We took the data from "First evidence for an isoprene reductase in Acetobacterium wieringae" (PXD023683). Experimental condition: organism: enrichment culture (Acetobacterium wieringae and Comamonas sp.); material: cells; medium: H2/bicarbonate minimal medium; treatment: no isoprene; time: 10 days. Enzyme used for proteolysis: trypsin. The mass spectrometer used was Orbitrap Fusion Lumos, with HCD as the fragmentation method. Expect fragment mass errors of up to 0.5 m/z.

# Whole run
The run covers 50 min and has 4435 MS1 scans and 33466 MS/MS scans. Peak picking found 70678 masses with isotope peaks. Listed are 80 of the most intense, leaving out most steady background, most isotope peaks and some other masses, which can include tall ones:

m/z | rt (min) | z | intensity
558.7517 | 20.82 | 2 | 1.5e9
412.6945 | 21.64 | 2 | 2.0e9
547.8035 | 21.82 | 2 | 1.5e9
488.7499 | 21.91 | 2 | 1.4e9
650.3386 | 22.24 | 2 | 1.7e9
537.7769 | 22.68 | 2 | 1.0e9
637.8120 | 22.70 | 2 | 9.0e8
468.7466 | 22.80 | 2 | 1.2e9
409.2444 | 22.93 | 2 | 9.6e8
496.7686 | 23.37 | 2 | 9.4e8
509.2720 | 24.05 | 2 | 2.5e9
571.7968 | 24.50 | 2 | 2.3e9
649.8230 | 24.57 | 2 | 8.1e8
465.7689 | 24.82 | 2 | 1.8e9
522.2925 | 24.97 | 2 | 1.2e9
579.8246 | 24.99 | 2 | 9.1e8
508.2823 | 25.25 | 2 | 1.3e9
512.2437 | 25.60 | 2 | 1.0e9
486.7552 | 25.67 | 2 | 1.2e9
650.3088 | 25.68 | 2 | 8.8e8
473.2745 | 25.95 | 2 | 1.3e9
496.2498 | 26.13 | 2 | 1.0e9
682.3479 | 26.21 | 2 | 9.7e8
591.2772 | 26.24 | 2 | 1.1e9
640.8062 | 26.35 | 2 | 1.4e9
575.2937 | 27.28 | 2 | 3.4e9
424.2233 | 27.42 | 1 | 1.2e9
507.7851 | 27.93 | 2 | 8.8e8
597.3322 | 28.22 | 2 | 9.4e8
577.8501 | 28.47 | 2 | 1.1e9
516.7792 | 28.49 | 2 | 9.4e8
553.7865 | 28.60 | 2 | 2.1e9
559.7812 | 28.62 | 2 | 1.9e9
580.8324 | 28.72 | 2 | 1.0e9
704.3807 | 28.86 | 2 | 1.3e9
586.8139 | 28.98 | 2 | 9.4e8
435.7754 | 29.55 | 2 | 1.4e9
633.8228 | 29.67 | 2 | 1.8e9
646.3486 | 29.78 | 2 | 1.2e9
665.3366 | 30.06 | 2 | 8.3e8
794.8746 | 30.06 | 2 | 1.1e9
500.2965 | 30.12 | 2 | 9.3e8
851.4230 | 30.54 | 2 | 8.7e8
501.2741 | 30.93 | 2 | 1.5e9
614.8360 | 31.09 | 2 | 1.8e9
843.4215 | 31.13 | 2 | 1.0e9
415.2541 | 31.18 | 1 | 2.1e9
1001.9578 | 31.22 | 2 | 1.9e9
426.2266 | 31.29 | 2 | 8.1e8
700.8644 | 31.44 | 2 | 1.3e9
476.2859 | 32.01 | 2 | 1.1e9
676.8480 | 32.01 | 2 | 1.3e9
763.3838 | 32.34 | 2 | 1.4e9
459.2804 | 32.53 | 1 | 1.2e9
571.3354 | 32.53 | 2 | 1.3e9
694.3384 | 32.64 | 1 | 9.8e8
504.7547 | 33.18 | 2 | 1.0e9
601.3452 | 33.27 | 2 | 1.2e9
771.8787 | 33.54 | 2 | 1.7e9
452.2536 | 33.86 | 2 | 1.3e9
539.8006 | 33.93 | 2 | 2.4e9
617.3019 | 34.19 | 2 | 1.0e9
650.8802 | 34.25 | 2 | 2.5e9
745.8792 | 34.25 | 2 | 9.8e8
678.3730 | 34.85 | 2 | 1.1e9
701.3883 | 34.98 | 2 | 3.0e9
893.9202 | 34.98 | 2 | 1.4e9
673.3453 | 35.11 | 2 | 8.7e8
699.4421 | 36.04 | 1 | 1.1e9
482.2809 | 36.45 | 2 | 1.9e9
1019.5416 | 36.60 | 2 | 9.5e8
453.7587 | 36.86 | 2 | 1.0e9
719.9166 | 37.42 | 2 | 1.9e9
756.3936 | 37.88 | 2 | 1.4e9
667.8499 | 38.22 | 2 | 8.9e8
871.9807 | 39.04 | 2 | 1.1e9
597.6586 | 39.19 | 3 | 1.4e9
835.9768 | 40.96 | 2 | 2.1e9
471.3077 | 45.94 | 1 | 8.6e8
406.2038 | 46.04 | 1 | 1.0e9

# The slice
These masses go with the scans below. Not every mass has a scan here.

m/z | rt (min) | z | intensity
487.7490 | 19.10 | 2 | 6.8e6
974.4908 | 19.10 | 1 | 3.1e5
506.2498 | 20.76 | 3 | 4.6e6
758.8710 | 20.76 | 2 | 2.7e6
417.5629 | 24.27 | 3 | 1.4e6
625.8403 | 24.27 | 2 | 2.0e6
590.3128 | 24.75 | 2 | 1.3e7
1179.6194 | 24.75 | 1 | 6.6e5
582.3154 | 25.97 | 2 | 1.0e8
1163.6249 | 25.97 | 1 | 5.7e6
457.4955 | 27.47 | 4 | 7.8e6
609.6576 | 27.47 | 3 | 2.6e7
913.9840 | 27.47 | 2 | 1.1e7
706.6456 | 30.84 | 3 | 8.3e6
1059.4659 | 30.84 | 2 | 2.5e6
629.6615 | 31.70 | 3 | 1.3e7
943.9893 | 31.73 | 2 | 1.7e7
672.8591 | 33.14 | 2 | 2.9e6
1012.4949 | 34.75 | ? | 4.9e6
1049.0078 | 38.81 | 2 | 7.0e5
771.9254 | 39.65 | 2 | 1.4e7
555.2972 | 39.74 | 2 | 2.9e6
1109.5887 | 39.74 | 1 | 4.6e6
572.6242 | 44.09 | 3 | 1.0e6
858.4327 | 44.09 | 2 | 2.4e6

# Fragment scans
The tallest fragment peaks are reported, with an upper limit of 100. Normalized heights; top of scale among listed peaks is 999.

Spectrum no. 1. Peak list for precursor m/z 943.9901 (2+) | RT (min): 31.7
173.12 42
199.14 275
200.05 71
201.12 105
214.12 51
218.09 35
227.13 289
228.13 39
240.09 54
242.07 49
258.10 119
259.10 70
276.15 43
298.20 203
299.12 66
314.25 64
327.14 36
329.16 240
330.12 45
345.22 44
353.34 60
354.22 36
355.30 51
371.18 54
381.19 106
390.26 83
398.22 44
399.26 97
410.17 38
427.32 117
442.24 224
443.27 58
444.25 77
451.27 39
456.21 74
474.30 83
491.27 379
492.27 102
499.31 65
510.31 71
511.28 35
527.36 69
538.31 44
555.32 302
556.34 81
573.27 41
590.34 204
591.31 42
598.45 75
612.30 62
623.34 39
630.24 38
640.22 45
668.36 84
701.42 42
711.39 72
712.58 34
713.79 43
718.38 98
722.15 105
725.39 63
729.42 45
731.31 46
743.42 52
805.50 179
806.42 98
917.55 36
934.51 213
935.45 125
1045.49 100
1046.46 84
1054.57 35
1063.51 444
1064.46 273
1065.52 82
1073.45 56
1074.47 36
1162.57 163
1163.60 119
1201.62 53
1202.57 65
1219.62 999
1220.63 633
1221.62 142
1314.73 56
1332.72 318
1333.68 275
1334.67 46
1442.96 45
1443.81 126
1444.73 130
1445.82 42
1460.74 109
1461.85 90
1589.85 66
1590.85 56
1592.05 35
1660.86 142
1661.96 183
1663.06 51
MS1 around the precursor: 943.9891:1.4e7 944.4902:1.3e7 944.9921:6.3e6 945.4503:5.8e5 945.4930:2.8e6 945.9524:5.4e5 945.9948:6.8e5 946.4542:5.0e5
Sequence: IIAEQLGVEESQVTNEK
P(correct): 0.99
Explained peaks:
- 1219.62: y11
- 1220.63: y11 13C
- 1063.51: y9
- 491.27: y4
- 1332.72: y12
- 555.32: b5
- 227.13: b2
- 1333.68: y12 13C
- 199.14: a2
- 1064.46: y9 13C
- 934.51: y8
- 590.34: y5
- 298.20: b3
- 1661.96: y15 13C
- 805.50: y7
- 1162.57: y10
- 1660.86: y15
- 1444.73: y13-NH3 13C
- 1443.81: y13-NH3
- 935.45: y8 13C
- 258.10: y2-H2O
- 1163.60: y10 13C
- 427.32: b4
- 1460.74: y13
- 492.27: y4 13C
- 1045.49: y9-H2O
- 718.38: y6
- 806.42: y7 13C
- 399.26: a4
- 1461.85: y13 13C
- 668.36: b6
- 390.26: y3
- 474.30: y4-NH3
- 556.34: b5 13C
- 527.36: a5
- 1589.85: y14
- 1202.57: y11-NH3
- 725.39: b7
- 1314.73: y12-H2O
- 1590.85: y14 13C
- 1201.62: y11-H2O
- 538.31: b5-NH3
- 276.15: y2
- 701.42: y6-NH3
- 591.31: y5 13C
- 573.27: y5-NH3
- 1054.57: a10

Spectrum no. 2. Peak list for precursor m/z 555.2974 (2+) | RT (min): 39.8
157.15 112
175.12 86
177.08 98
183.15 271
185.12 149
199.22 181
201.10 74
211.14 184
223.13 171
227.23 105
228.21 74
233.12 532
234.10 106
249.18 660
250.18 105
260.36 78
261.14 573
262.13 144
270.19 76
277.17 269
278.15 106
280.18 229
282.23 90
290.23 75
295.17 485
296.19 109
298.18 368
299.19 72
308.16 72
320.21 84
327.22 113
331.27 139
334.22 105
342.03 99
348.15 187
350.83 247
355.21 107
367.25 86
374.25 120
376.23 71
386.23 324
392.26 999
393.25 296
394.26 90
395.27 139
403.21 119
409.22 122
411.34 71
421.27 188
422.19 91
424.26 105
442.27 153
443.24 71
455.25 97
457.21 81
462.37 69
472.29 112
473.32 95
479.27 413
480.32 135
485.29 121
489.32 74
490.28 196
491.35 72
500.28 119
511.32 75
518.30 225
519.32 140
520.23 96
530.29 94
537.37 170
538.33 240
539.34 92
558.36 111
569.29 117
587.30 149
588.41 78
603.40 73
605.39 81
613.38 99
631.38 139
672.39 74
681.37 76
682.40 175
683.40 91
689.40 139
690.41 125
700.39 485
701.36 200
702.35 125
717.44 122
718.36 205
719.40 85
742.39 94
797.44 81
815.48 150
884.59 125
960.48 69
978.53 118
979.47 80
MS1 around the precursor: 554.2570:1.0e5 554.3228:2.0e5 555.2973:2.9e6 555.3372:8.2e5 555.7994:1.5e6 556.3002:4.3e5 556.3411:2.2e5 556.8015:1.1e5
Sequence: LYGSPISPYI
P(correct): 0.99
Explained peaks:
- 392.26: y3
- 249.18: a2
- 295.17: y2
- 700.39: b7-H2O
- 479.27: y4
- 277.17: b2
- 518.30: b5
- 718.36: b7
- 701.36: b7-H2O 13C
- 421.27: b4
- 815.48: b8
- 689.40: y6
- 631.38: b6
- 480.32: y4 13C
- 374.25: y3-H2O
- 500.28: b5-H2O
- 403.21: b4-H2O
- 978.53: b9
- 334.22: b3
- 613.38: b6-H2O
- 719.40: b7 13C
- 797.44: b8-H2O
- 979.47: b9 13C
- 603.40: a6
- 960.48: b9-H2O

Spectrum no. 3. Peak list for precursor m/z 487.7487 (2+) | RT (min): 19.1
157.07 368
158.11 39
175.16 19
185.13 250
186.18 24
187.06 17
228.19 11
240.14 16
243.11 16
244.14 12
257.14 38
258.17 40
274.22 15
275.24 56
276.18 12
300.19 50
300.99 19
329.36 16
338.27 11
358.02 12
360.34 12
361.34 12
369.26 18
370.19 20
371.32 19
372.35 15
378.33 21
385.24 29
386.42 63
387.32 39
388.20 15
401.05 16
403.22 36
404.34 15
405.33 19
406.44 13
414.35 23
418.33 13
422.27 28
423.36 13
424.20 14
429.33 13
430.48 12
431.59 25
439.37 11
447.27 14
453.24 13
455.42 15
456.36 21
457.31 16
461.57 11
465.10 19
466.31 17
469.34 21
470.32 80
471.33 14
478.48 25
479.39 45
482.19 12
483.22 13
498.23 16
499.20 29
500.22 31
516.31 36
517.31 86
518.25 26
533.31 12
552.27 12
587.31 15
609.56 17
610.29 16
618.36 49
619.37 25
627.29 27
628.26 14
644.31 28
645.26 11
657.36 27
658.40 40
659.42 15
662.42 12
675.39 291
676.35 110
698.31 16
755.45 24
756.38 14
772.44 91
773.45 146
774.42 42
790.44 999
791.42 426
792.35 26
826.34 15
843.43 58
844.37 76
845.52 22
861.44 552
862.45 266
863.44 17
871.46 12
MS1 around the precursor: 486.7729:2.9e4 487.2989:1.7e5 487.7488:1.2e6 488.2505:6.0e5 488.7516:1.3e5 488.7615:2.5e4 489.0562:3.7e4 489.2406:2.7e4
Sequence: LADGTNQQK
P(correct): 0.99
Explained peaks:
- 790.44: y7
- 861.44: y8
- 791.42: y7 13C
- 157.07: a2
- 675.39: y6
- 862.45: y8 13C
- 185.13: b2
- 773.45: y7-NH3
- 676.35: y6 13C
- 772.44: y7-H2O
- 517.31: y4
- 844.37: y8-NH3
- 843.43: y8-H2O
- 275.24: y2
- 300.19: b3
- 618.36: y5
- 774.42: y7-NH3 13C
- 658.40: y6-NH3
- 258.17: y2-NH3
- 257.14: y2-H2O
- 403.22: y3
- 500.22: y4-NH3
- 385.24: y3-H2O
- 657.36: y6-H2O
- 518.25: y4 13C
- 619.37: y5 13C
- 845.52: y8-NH3 13C
- 659.42: y6-NH3 13C

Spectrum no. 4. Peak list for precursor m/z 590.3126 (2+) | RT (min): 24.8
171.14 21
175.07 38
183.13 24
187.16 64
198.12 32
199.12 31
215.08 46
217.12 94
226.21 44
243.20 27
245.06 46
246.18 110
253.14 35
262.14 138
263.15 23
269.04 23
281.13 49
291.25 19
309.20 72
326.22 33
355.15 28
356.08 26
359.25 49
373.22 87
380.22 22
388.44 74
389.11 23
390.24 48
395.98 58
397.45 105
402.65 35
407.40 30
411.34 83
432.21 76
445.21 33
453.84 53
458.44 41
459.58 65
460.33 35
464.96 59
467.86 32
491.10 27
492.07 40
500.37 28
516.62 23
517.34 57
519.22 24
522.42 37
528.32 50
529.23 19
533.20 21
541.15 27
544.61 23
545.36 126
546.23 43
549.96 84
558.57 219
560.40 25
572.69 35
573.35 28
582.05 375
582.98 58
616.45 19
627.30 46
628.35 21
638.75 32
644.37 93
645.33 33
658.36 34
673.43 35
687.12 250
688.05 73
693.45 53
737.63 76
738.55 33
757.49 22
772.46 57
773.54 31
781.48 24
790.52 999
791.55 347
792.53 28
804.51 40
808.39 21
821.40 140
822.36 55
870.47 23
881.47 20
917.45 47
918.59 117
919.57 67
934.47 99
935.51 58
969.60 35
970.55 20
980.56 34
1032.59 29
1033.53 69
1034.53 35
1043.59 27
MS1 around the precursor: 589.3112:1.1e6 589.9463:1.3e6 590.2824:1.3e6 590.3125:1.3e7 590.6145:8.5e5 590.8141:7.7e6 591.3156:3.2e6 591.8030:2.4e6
Sequence: M[Oxidation]NKPGNYLVK
P(correct): 0.99
Explained peaks:
- 790.52: y7
- 791.55: y7 13C
- 821.40: b7
- 262.14: b2
- 918.59: y8
- 246.18: y2
- 934.47: b8
- 373.22: b3-NH3
- 411.34: b7++
- 1033.53: b9
- 919.57: y8 13C
- 935.51: b8 13C
- 822.36: b7 13C
- 693.45: y6
- 359.25: y3
- 390.24: b3
- 917.45: b8-NH3
- 245.06: b2-NH3
- 522.42: y4
- 1034.53: b9 13C
- 658.36: b6
- 1032.59: y9

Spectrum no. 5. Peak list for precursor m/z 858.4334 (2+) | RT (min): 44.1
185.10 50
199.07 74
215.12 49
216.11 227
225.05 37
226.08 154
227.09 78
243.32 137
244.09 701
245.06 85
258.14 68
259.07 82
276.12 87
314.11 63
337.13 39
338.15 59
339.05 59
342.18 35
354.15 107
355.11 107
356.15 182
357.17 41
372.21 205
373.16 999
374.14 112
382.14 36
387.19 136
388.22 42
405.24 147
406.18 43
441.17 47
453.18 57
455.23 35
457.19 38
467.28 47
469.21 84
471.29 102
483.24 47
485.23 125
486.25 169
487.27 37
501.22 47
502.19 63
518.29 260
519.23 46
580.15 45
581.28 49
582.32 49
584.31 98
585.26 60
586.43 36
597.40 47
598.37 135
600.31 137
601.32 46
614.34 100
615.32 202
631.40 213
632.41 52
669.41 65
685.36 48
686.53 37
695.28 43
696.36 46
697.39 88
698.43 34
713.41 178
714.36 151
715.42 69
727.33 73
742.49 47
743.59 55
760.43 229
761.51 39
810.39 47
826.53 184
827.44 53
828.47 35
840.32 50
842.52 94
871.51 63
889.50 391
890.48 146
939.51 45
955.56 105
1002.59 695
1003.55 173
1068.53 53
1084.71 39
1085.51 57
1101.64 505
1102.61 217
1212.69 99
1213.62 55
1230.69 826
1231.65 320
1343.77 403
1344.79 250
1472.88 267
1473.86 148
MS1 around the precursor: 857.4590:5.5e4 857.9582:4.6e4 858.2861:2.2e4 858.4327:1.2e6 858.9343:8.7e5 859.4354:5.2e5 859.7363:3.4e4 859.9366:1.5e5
Sequence: NEEIEVIEELLEEK
P(correct): 0.99
Explained peaks:
- 373.16: b3
- 1230.69: y10
- 244.09: b2
- 1002.59: y8
- 1101.64: y9
- 1343.77: y11
- 889.50: y7
- 1231.65: y10 13C
- 1472.88: y12
- 518.29: y4
- 1344.79: y11 13C
- 760.43: y6
- 216.11: a2
- 1102.61: y9 13C
- 631.40: y5
- 615.32: b5
- 356.15: b3-NH3
- 1003.55: y8 13C
- 486.25: b4
- 226.08: b2-H2O
- 714.36: b6
- 1473.86: y12 13C
- 405.24: y3
- 890.48: y7 13C
- 387.19: y3-H2O
- 598.37: b5-NH3
- 374.14: b3 13C
- 614.34: y5-NH3
- 1212.69: y10-H2O
- 697.39: b6-NH3
- 276.12: y2
- 469.21: b4-NH3
- 259.07: y2-NH3
- 715.42: b6 13C
- 258.14: y2-H2O
- 871.51: y7-H2O
- 1085.51: b9
- 827.44: b7
- 1068.53: b9-NH3
- 632.41: y5 13C
- 742.49: y6-H2O
- 501.22: y4-NH3
- 597.40: b5-H2O
- 810.39: b7-NH3
- 696.36: b6-H2O
- 519.23: y4 13C
- 939.51: b8-NH3
- 406.18: y3 13C
- 357.17: b3-NH3 13C
- 761.51: y6 13C
- 487.27: b4 13C
- 828.47: b7 13C
- 698.43: b6-NH3 13C

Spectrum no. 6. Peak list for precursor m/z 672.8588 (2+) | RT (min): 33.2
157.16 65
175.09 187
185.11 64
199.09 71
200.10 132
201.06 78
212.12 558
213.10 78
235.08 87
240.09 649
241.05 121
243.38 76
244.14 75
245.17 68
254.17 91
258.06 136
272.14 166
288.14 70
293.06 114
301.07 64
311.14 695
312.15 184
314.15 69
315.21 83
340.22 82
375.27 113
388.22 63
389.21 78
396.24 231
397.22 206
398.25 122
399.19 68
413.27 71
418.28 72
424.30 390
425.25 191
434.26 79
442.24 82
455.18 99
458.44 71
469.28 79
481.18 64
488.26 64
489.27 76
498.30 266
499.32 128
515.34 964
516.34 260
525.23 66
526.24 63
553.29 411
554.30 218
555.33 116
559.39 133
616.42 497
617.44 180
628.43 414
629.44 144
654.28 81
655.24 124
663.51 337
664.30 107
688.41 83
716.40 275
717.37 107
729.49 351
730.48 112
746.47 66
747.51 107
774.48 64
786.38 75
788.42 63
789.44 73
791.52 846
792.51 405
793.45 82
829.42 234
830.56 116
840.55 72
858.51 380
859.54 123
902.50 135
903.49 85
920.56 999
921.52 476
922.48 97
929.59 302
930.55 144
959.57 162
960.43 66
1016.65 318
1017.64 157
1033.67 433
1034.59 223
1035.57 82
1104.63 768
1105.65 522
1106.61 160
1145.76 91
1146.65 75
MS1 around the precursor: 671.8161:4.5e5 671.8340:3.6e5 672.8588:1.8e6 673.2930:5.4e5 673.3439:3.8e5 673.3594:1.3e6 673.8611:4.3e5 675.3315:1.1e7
Sequence: AGAESAELGAISLR
P(correct): 0.99
Explained peaks:
- 311.14: b4-H2O
- 616.42: y6
- 858.51: y8
- 729.49: y7
- 1016.65: y10
- 929.59: y9
- 829.42: a10
- 175.09: y1
- 617.44: y6 13C
- 1017.64: y10 13C
- 930.55: y9 13C
- 559.39: y5
- 200.10: b3
- 859.54: y8 13C
- 375.27: y3
- 730.48: y7 13C
- 1145.76: y11
- 469.28: b6-H2O
- 786.38: b9
- 1146.65: y11 13C
- 840.55: y8-H2O
- 288.14: y2
- 157.16: y1-H2O
- 488.26: y4
- 388.22: a5

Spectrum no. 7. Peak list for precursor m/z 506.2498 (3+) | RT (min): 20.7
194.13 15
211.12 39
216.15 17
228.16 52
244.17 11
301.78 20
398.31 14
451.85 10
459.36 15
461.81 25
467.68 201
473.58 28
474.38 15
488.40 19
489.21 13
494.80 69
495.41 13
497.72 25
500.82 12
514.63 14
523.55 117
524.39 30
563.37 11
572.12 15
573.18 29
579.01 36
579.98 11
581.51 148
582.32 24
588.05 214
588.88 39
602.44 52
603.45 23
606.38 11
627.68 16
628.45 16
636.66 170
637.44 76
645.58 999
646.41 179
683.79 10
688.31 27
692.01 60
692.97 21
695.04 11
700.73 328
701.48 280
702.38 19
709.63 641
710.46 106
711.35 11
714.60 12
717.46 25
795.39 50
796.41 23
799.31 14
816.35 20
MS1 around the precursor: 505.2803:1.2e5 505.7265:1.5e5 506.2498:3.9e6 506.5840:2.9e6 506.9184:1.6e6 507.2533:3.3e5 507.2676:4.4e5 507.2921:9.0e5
Sequence: VQDEGRDDGLREK
P(correct): 0.99
Explained peaks:
- 645.58: y11++
- 709.63: y12++
- 700.73: y12-H2O++ or y12-NH3++
- 588.05: y10++
- 636.66: y11-H2O++ or y11-NH3++
- 523.55: y9++
- 494.80: y8++
- 228.16: b2
- 602.44: y5
- 211.12: b2-NH3
- 717.46: y6
- 603.45: y5 13C

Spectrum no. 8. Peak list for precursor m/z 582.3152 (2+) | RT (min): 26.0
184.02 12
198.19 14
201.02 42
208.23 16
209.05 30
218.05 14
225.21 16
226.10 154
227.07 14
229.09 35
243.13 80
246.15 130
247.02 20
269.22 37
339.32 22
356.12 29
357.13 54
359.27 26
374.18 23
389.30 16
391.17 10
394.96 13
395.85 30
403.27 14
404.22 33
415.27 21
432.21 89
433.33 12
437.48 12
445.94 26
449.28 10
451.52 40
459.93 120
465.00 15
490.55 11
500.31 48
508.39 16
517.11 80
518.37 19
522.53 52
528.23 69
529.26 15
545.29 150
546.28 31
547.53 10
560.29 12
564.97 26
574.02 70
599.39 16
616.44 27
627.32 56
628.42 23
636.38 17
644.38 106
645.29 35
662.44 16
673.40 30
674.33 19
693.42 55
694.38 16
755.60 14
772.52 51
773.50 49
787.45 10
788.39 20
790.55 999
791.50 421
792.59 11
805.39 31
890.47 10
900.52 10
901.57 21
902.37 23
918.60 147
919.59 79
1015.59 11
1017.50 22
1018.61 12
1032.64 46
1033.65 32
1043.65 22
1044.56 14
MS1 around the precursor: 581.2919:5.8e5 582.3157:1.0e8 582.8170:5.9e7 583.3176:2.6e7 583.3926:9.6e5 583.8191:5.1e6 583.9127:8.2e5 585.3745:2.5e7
Against scan 4, the neutral mass is about 15.99 Da lighter. Shared peaks include scan 4's y3, y4, y6, y7 and y9. Shifted by that mass: scan 4's b3 to 374.18, b7 to 805.39, b9 to 1017.50.
Sequence: MNKPGNYLVK
P(correct): 0.99
Explained peaks:
- 790.55: y7
- 791.50: y7 13C
- 918.60: y8 or b8
- 246.15: b2 or y2
- 459.93: y8++ or b8++
- 517.11: y9++
- 528.23: b5
- 693.42: y6
- 357.13: b3-NH3
- 522.53: y4
- 772.52: y7-H2O
- 1032.64: y9
- 229.09: b2-NH3
- 1033.65: y9 13C
- 805.39: b7
- 395.85: y7++
- 356.12: b3-H2O
- 359.27: y3
- 374.18: b3
- 1017.50: b9
- 694.38: y6 13C
- 529.26: b5 13C
- 1018.61: b9 13C

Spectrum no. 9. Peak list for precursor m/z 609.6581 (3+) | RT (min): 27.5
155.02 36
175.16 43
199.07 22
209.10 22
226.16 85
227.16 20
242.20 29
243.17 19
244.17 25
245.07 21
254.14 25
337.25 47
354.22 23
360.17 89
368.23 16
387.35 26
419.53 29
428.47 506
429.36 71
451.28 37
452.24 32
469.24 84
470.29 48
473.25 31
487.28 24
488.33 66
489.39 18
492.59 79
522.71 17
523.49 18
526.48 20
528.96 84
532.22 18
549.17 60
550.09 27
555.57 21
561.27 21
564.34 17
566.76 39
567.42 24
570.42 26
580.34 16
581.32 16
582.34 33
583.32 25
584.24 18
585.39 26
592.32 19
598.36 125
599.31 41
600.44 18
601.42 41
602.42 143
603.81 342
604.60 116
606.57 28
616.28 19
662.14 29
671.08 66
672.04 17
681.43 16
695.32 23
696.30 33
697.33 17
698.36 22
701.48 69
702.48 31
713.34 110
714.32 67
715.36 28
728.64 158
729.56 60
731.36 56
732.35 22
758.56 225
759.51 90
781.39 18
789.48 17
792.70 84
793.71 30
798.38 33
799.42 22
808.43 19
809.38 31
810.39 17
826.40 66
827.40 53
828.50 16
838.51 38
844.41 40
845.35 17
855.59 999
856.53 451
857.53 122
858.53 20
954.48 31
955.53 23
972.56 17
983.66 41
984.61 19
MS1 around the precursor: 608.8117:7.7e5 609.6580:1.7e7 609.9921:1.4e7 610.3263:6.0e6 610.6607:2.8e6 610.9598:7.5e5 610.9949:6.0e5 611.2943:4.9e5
Sequence: ENKDEDLKPGVNTLVR
P(correct): 0.99
Explained peaks:
- 855.59: y8
- 428.47: y8++
- 856.53: y8 13C
- 603.81: precursor-H2O+++
- 758.56: y7
- 728.64: y13++
- 602.42: y5
- 713.34: b6-H2O
- 759.51: y7 13C
- 226.16: b2-H2O
- 469.24: b4-H2O
- 792.70: y14++
- 528.96: y14+++
- 701.48: y6
- 826.40: b7-H2O
- 488.33: y4
- 731.36: b6
- 175.16: y1
- 983.66: y9
- 844.41: b7
- 954.48: b8-H2O
- 702.48: y6 13C
- 387.35: y3
- 585.39: y5-NH3
- 244.17: b2
- 487.28: b4
- 955.53: b8-H2O 13C
- 354.22: b3-H2O
- 732.35: b6 13C
- 984.61: y9 13C
- 489.39: y4 13C
- 972.56: b8
- 845.35: b7 13C

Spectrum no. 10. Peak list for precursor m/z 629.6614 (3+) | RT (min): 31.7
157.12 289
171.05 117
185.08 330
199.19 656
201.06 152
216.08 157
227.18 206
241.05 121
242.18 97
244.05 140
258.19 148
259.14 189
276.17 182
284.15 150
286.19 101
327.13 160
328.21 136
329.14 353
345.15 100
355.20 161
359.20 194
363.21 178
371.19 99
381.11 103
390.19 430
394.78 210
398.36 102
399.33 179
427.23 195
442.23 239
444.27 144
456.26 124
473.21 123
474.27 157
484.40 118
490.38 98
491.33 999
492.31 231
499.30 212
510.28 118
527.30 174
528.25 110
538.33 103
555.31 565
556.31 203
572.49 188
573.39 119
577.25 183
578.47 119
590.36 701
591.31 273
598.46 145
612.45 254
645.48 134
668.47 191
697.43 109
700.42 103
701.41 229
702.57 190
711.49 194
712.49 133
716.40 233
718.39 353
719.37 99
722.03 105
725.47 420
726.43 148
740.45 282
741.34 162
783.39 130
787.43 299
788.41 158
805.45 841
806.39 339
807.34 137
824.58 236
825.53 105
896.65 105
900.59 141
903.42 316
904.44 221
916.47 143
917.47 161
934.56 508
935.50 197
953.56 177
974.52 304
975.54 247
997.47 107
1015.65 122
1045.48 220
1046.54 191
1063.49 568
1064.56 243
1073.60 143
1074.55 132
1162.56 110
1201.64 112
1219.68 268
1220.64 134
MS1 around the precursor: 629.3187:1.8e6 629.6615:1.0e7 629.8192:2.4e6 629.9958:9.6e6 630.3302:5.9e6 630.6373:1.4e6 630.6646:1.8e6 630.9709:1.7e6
The same neutral mass as scan 1, in a different charge state and at about the same time. Recurring here: that scan's y4, y5, y6, y7, y8, y9, y10 and y11.
Sequence: IIAEQLGVEESQVTNEK
P(correct): 0.99
Explained peaks:
- 491.33: y4
- 805.45: y7
- 590.36: y5
- 199.19: a2
- 1063.49: y9
- 555.31: b5
- 934.56: y8
- 390.19: y3
- 725.47: b7
- 718.39: y6
- 806.39: y7 13C
- 787.43: y7-H2O
- 591.31: y5 13C
- 1219.68: y11
- 1064.56: y9 13C
- 824.58: b8
- 492.31: y4 13C
- 701.41: y6-NH3
- 227.18: b2
- 556.31: b5 13C
- 935.50: y8 13C
- 427.23: b4
- 668.47: b6
- 259.14: y2-NH3
- 276.17: y2
- 399.33: a4
- 953.56: b9
- 474.27: y4-NH3
- 258.19: y2-H2O
- 726.43: b7 13C
- 1220.64: y11 13C
- 1162.56: y10
- 697.43: a7
- 825.53: b8 13C
- 700.42: y6-H2O
- 538.33: b5-NH3
- 719.37: y6 13C

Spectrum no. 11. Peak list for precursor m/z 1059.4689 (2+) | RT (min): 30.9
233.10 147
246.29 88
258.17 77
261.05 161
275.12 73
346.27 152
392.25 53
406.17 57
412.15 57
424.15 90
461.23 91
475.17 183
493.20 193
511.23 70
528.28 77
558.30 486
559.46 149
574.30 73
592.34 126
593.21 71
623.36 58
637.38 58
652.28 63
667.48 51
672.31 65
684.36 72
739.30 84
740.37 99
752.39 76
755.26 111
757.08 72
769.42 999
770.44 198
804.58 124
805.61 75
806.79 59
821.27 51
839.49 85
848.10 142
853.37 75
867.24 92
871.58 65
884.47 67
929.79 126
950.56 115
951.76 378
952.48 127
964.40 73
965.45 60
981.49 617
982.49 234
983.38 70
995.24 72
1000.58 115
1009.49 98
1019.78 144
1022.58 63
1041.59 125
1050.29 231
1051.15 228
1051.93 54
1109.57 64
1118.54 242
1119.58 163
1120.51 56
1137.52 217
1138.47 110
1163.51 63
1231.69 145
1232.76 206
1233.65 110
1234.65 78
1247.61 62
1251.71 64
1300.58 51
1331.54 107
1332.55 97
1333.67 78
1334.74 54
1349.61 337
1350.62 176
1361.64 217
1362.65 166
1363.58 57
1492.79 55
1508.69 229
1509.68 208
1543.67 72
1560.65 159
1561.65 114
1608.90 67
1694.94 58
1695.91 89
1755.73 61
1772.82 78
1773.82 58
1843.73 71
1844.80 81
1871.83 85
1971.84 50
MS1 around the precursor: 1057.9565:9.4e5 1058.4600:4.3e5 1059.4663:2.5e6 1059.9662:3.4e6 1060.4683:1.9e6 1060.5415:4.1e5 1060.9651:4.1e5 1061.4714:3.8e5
Sequence: EMYSVFNEHPDPNPDAQK
P(correct): 0.99
Explained peaks:
- 769.42: y7
- 981.49: y9
- 558.30: y5
- 1349.61: b11
- 1118.54: y10
- 1050.29: precursor-H2O++
- 1508.69: y13
- 1137.52: b9
- 1361.64: y12
- 1509.68: y13 13C
- 770.44: y7 13C
- 493.20: b4-H2O
- 1350.62: b11 13C
- 1362.65: y12 13C
- 1119.58: y10 13C
- 261.05: b2
- 1560.65: b13
- 346.27: y3
- 559.46: y5 13C
- 233.10: a2
- 848.10: y15++
- 929.79: y16++
- 592.34: b5-H2O
- 804.58: y14++
- 1000.58: b8
- 1561.65: b13 13C
- 1138.47: b9 13C
- 1331.54: b11-H2O
- 740.37: b6-NH3
- 461.23: y4
- 424.15: b3
- 739.30: b6-H2O
- 1844.80: b16 13C
- 1772.82: b15
- 258.17: y2-NH3
- 752.39: y7-NH3
- 853.37: b7-H2O
- 275.12: y2
- 964.40: y9-NH3
- 1543.67: b13-NH3
- 1843.73: b16
- 511.23: b4
- 884.47: y8
- 672.31: y6
- 1109.57: a9
- 1247.61: y11
- 1755.73: b15-NH3
- 1773.82: b15 13C
- 1694.94: y15
- 406.17: b3-H2O

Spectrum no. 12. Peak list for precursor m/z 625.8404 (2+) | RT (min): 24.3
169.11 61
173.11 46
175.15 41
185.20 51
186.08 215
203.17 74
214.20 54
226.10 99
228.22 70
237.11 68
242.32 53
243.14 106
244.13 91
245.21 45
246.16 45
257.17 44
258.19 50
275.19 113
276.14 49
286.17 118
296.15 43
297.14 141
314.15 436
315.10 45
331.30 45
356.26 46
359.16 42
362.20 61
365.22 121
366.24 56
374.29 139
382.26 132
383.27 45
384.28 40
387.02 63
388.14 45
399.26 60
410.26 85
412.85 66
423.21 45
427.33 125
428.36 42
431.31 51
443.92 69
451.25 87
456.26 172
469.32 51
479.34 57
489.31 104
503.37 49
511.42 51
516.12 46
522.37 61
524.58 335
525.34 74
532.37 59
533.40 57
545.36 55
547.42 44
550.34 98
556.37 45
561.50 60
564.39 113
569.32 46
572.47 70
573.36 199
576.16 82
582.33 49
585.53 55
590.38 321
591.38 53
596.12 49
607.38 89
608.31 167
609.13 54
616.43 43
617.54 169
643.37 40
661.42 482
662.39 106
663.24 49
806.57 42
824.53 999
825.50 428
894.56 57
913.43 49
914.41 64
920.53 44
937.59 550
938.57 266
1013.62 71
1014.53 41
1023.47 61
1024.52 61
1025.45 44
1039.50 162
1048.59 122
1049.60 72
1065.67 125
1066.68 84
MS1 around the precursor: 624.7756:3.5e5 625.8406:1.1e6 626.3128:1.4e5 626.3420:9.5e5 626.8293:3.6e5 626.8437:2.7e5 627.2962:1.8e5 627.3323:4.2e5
Sequence: ANQLYATDVKK
P(correct): 0.99
Explained peaks:
- 824.53: y7
- 937.59: y8
- 661.42: y6
- 314.15: b3
- 825.50: y7 13C
- 524.58: y9-H2O++
- 590.38: y5 or b5
- 938.57: y8 13C
- 186.08: b2
- 573.36: y5-NH3 or b5-NH3
- 297.14: b3-NH3
- 374.29: y3
- 1065.67: y9
- 427.33: b4
- 1048.59: y9-NH3
- 286.17: a3
- 275.19: y2
- 662.39: y6 13C
- 489.31: y4
- 410.26: b4-NH3
- 1066.68: y9 13C
- 1049.60: y9-NH3 13C
- 169.11: b2-NH3
- 399.26: a4
- 258.19: y2-NH3
- 356.26: y3-H2O
- 920.53: y8-NH3
- 296.15: b3-H2O
- 806.57: y7-H2O
- 428.36: b4 13C

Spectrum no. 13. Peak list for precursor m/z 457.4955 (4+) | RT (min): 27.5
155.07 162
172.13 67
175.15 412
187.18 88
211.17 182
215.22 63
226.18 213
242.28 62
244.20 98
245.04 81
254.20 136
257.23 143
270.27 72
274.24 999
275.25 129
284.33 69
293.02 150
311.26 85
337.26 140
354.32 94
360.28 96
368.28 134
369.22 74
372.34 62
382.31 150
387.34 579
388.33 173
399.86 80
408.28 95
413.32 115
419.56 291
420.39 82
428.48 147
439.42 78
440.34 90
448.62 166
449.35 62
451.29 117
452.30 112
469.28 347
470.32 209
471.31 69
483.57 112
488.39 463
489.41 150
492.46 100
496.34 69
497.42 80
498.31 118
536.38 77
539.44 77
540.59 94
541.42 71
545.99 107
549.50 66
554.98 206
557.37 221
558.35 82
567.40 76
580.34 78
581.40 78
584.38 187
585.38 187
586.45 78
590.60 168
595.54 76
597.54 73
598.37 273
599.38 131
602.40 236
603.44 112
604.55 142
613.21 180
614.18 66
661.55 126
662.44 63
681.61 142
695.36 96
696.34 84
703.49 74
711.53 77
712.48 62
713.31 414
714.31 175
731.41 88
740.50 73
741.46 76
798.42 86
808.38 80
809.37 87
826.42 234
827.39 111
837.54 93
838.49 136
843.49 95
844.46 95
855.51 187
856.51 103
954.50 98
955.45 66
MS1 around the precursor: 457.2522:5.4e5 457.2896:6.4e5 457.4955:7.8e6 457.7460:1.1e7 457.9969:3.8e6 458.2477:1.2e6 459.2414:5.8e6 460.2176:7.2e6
Same neutral mass as scan 9, at another charge and at about the same time. Shared peaks include scan 9's b6, y1, y3, y4, y5, y8 and y8++.
Sequence: ENKDEDLKPGVNTLVR
P(correct): 0.99
Explained peaks:
- 274.24: y2
- 387.34: y3
- 488.39: y4
- 713.31: b6-H2O
- 175.15: y1
- 469.28: b4-H2O
- 602.40: y5
- 826.42: b7-H2O
- 584.38: y5-H2O
- 855.51: y8
- 388.33: y3 13C
- 489.41: y4 13C
- 428.48: y8++
- 257.23: y2-NH3
- 603.44: y5 13C
- 856.51: y8 13C
- 492.46: y9++
- 244.20: b2 or b4++
- 954.50: b8-H2O
- 731.41: b6
- 741.46: y7-NH3
- 740.50: y7-H2O
- 372.34: b3

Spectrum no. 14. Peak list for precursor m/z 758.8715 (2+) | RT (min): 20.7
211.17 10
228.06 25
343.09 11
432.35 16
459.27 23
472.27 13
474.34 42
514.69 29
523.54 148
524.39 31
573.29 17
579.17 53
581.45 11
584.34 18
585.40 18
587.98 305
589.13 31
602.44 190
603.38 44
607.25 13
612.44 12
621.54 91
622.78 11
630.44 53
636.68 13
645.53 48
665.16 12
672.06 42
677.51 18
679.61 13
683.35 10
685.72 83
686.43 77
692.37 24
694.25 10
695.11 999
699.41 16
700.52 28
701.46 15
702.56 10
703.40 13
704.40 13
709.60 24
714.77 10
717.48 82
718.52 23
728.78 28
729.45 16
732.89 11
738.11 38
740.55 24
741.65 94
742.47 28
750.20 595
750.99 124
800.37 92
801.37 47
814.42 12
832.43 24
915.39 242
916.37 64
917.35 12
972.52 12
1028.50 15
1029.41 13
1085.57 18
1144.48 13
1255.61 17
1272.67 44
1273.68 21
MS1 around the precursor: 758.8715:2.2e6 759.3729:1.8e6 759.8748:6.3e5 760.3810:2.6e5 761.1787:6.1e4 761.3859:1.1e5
Same neutral mass as scan 7, in a different charge state and at about the same time. Recurring here: that scan's b2, y5, y6, y9++, y10++, y11++ and y12++.
Sequence: VQDEGRDDGLREK
P(correct): 0.99
Explained peaks:
- 750.20: precursor-H2O++
- 587.98: y10++
- 915.39: b8
- 602.44: y5
- 523.54: y9++
- 800.37: b7
- 621.54: b11++
- 717.48: y6
- 916.37: b8 13C
- 645.53: y11++
- 801.37: b7 13C
- 1272.67: y11-NH3
- 603.38: y5 13C
- 228.06: b2
- 709.60: y12++
- 832.43: y7
- 718.52: y6 13C
- 1273.68: y11-NH3 13C
- 1085.57: b10
- 432.35: y3
- 972.52: b9

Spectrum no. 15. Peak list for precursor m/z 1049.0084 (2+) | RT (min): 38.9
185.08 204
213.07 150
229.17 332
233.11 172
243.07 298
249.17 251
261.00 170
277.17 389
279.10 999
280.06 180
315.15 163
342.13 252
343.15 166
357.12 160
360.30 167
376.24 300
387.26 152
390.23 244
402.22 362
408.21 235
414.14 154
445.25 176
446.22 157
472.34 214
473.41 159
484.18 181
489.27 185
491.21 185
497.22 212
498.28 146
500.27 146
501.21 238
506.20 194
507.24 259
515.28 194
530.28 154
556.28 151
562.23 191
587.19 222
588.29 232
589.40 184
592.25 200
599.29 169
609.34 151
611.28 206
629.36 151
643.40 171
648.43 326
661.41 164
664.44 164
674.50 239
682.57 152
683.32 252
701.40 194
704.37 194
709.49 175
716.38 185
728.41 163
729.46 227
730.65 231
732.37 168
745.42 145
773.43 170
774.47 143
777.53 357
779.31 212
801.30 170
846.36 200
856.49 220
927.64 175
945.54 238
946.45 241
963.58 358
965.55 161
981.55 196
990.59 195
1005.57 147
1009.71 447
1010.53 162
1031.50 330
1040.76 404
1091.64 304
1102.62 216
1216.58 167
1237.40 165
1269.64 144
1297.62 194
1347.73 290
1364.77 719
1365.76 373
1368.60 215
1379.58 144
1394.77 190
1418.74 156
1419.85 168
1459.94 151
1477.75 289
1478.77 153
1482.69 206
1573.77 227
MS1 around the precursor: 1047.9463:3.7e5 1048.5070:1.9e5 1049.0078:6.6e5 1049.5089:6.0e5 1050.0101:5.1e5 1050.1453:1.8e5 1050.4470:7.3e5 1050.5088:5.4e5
Sequence: IYVSEGQSVQSGELIVEME
P(correct): 0.99
Explained peaks:
- 279.10: y2
- 1364.77: b13
- 277.17: b2
- 1365.76: b13 13C
- 963.58: b9
- 777.53: b7
- 1091.64: b10
- 376.24: b3
- 1477.75: b14
- 507.24: y4
- 249.17: a2
- 946.45: b9-NH3
- 945.54: b9-H2O
- 408.21: y3
- 1573.77: b15-NH3
- 846.36: b8-H2O
- 592.25: b5
- 489.27: y4-H2O
- 445.25: b4-H2O
- 1216.58: y11-NH3
- 1478.77: b14 13C

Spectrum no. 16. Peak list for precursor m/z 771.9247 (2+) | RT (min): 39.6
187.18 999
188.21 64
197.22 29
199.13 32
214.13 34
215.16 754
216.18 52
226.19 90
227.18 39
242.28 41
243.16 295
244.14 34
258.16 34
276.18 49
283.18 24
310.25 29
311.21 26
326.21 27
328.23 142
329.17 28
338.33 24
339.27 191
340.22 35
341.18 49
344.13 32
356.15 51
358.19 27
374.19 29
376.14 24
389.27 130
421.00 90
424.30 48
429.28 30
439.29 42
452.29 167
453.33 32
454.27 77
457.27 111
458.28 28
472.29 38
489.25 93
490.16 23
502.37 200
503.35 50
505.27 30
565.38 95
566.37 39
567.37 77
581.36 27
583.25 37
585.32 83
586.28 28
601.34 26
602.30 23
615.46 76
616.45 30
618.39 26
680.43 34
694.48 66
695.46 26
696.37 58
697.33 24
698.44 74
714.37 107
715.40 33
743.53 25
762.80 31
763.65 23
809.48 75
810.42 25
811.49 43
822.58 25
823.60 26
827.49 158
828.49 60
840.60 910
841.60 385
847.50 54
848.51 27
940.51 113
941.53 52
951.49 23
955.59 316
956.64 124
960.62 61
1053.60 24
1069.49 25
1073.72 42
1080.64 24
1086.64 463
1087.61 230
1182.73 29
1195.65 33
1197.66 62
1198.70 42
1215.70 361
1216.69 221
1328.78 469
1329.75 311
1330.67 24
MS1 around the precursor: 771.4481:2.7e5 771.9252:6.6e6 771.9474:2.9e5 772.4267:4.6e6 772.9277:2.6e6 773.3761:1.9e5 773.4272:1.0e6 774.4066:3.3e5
Sequence: TILEMDPQIILEK
P(correct): 0.99
Explained peaks:
- 187.18: a2
- 840.60: y7
- 215.16: b2
- 1328.78: y11
- 1086.64: y9
- 841.60: y7 13C
- 1215.70: y10
- 955.59: y8
- 1329.75: y11 13C
- 1087.61: y9 13C
- 1216.69: y10 13C
- 502.37: y4
- 328.23: b3
- 389.27: y3
- 956.64: y8 13C
- 457.27: b4
- 421.00: y7++
- 615.46: y5
- 1197.66: y10-H2O
- 503.35: y4 13C
- 276.18: y2
- 439.29: b4-H2O
- 258.16: y2-H2O
- 429.28: a4
- 616.45: y5 13C
- 310.25: b3-H2O
- 197.22: b2-H2O
- 458.28: b4 13C
- 823.60: y7-NH3
- 822.58: y7-H2O
- 743.53: y6

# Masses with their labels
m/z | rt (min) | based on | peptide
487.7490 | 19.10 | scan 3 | LADGTNQQK
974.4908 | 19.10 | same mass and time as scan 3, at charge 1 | LADGTNQQK
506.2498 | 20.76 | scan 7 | VQDEGRDDGLREK
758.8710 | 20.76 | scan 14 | VQDEGRDDGLREK
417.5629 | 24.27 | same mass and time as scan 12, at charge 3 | ANQLYATDVKK
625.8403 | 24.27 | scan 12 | ANQLYATDVKK
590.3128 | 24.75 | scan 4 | M[Oxidation]NKPGNYLVK
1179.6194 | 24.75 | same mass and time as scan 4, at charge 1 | M[Oxidation]NKPGNYLVK
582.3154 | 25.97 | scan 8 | MNKPGNYLVK
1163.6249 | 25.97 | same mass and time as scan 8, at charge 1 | MNKPGNYLVK
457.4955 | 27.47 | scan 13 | ENKDEDLKPGVNTLVR
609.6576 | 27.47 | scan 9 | ENKDEDLKPGVNTLVR
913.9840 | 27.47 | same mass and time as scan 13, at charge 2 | ENKDEDLKPGVNTLVR
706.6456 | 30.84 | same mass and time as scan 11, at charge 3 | EMYSVFNEHPDPNPDAQK
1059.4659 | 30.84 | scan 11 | EMYSVFNEHPDPNPDAQK
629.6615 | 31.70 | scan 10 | IIAEQLGVEESQVTNEK
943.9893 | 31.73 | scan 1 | IIAEQLGVEESQVTNEK
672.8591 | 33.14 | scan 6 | AGAESAELGAISLR
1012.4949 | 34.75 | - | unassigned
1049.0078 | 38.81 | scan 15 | IYVSEGQSVQSGELIVEME
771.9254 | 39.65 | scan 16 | TILEMDPQIILEK
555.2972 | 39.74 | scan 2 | LYGSPISPYI
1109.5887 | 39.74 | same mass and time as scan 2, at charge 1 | LYGSPISPYI
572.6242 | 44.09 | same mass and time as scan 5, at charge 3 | NEEIEVIEELLEEK
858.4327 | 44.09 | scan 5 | NEEIEVIEELLEEK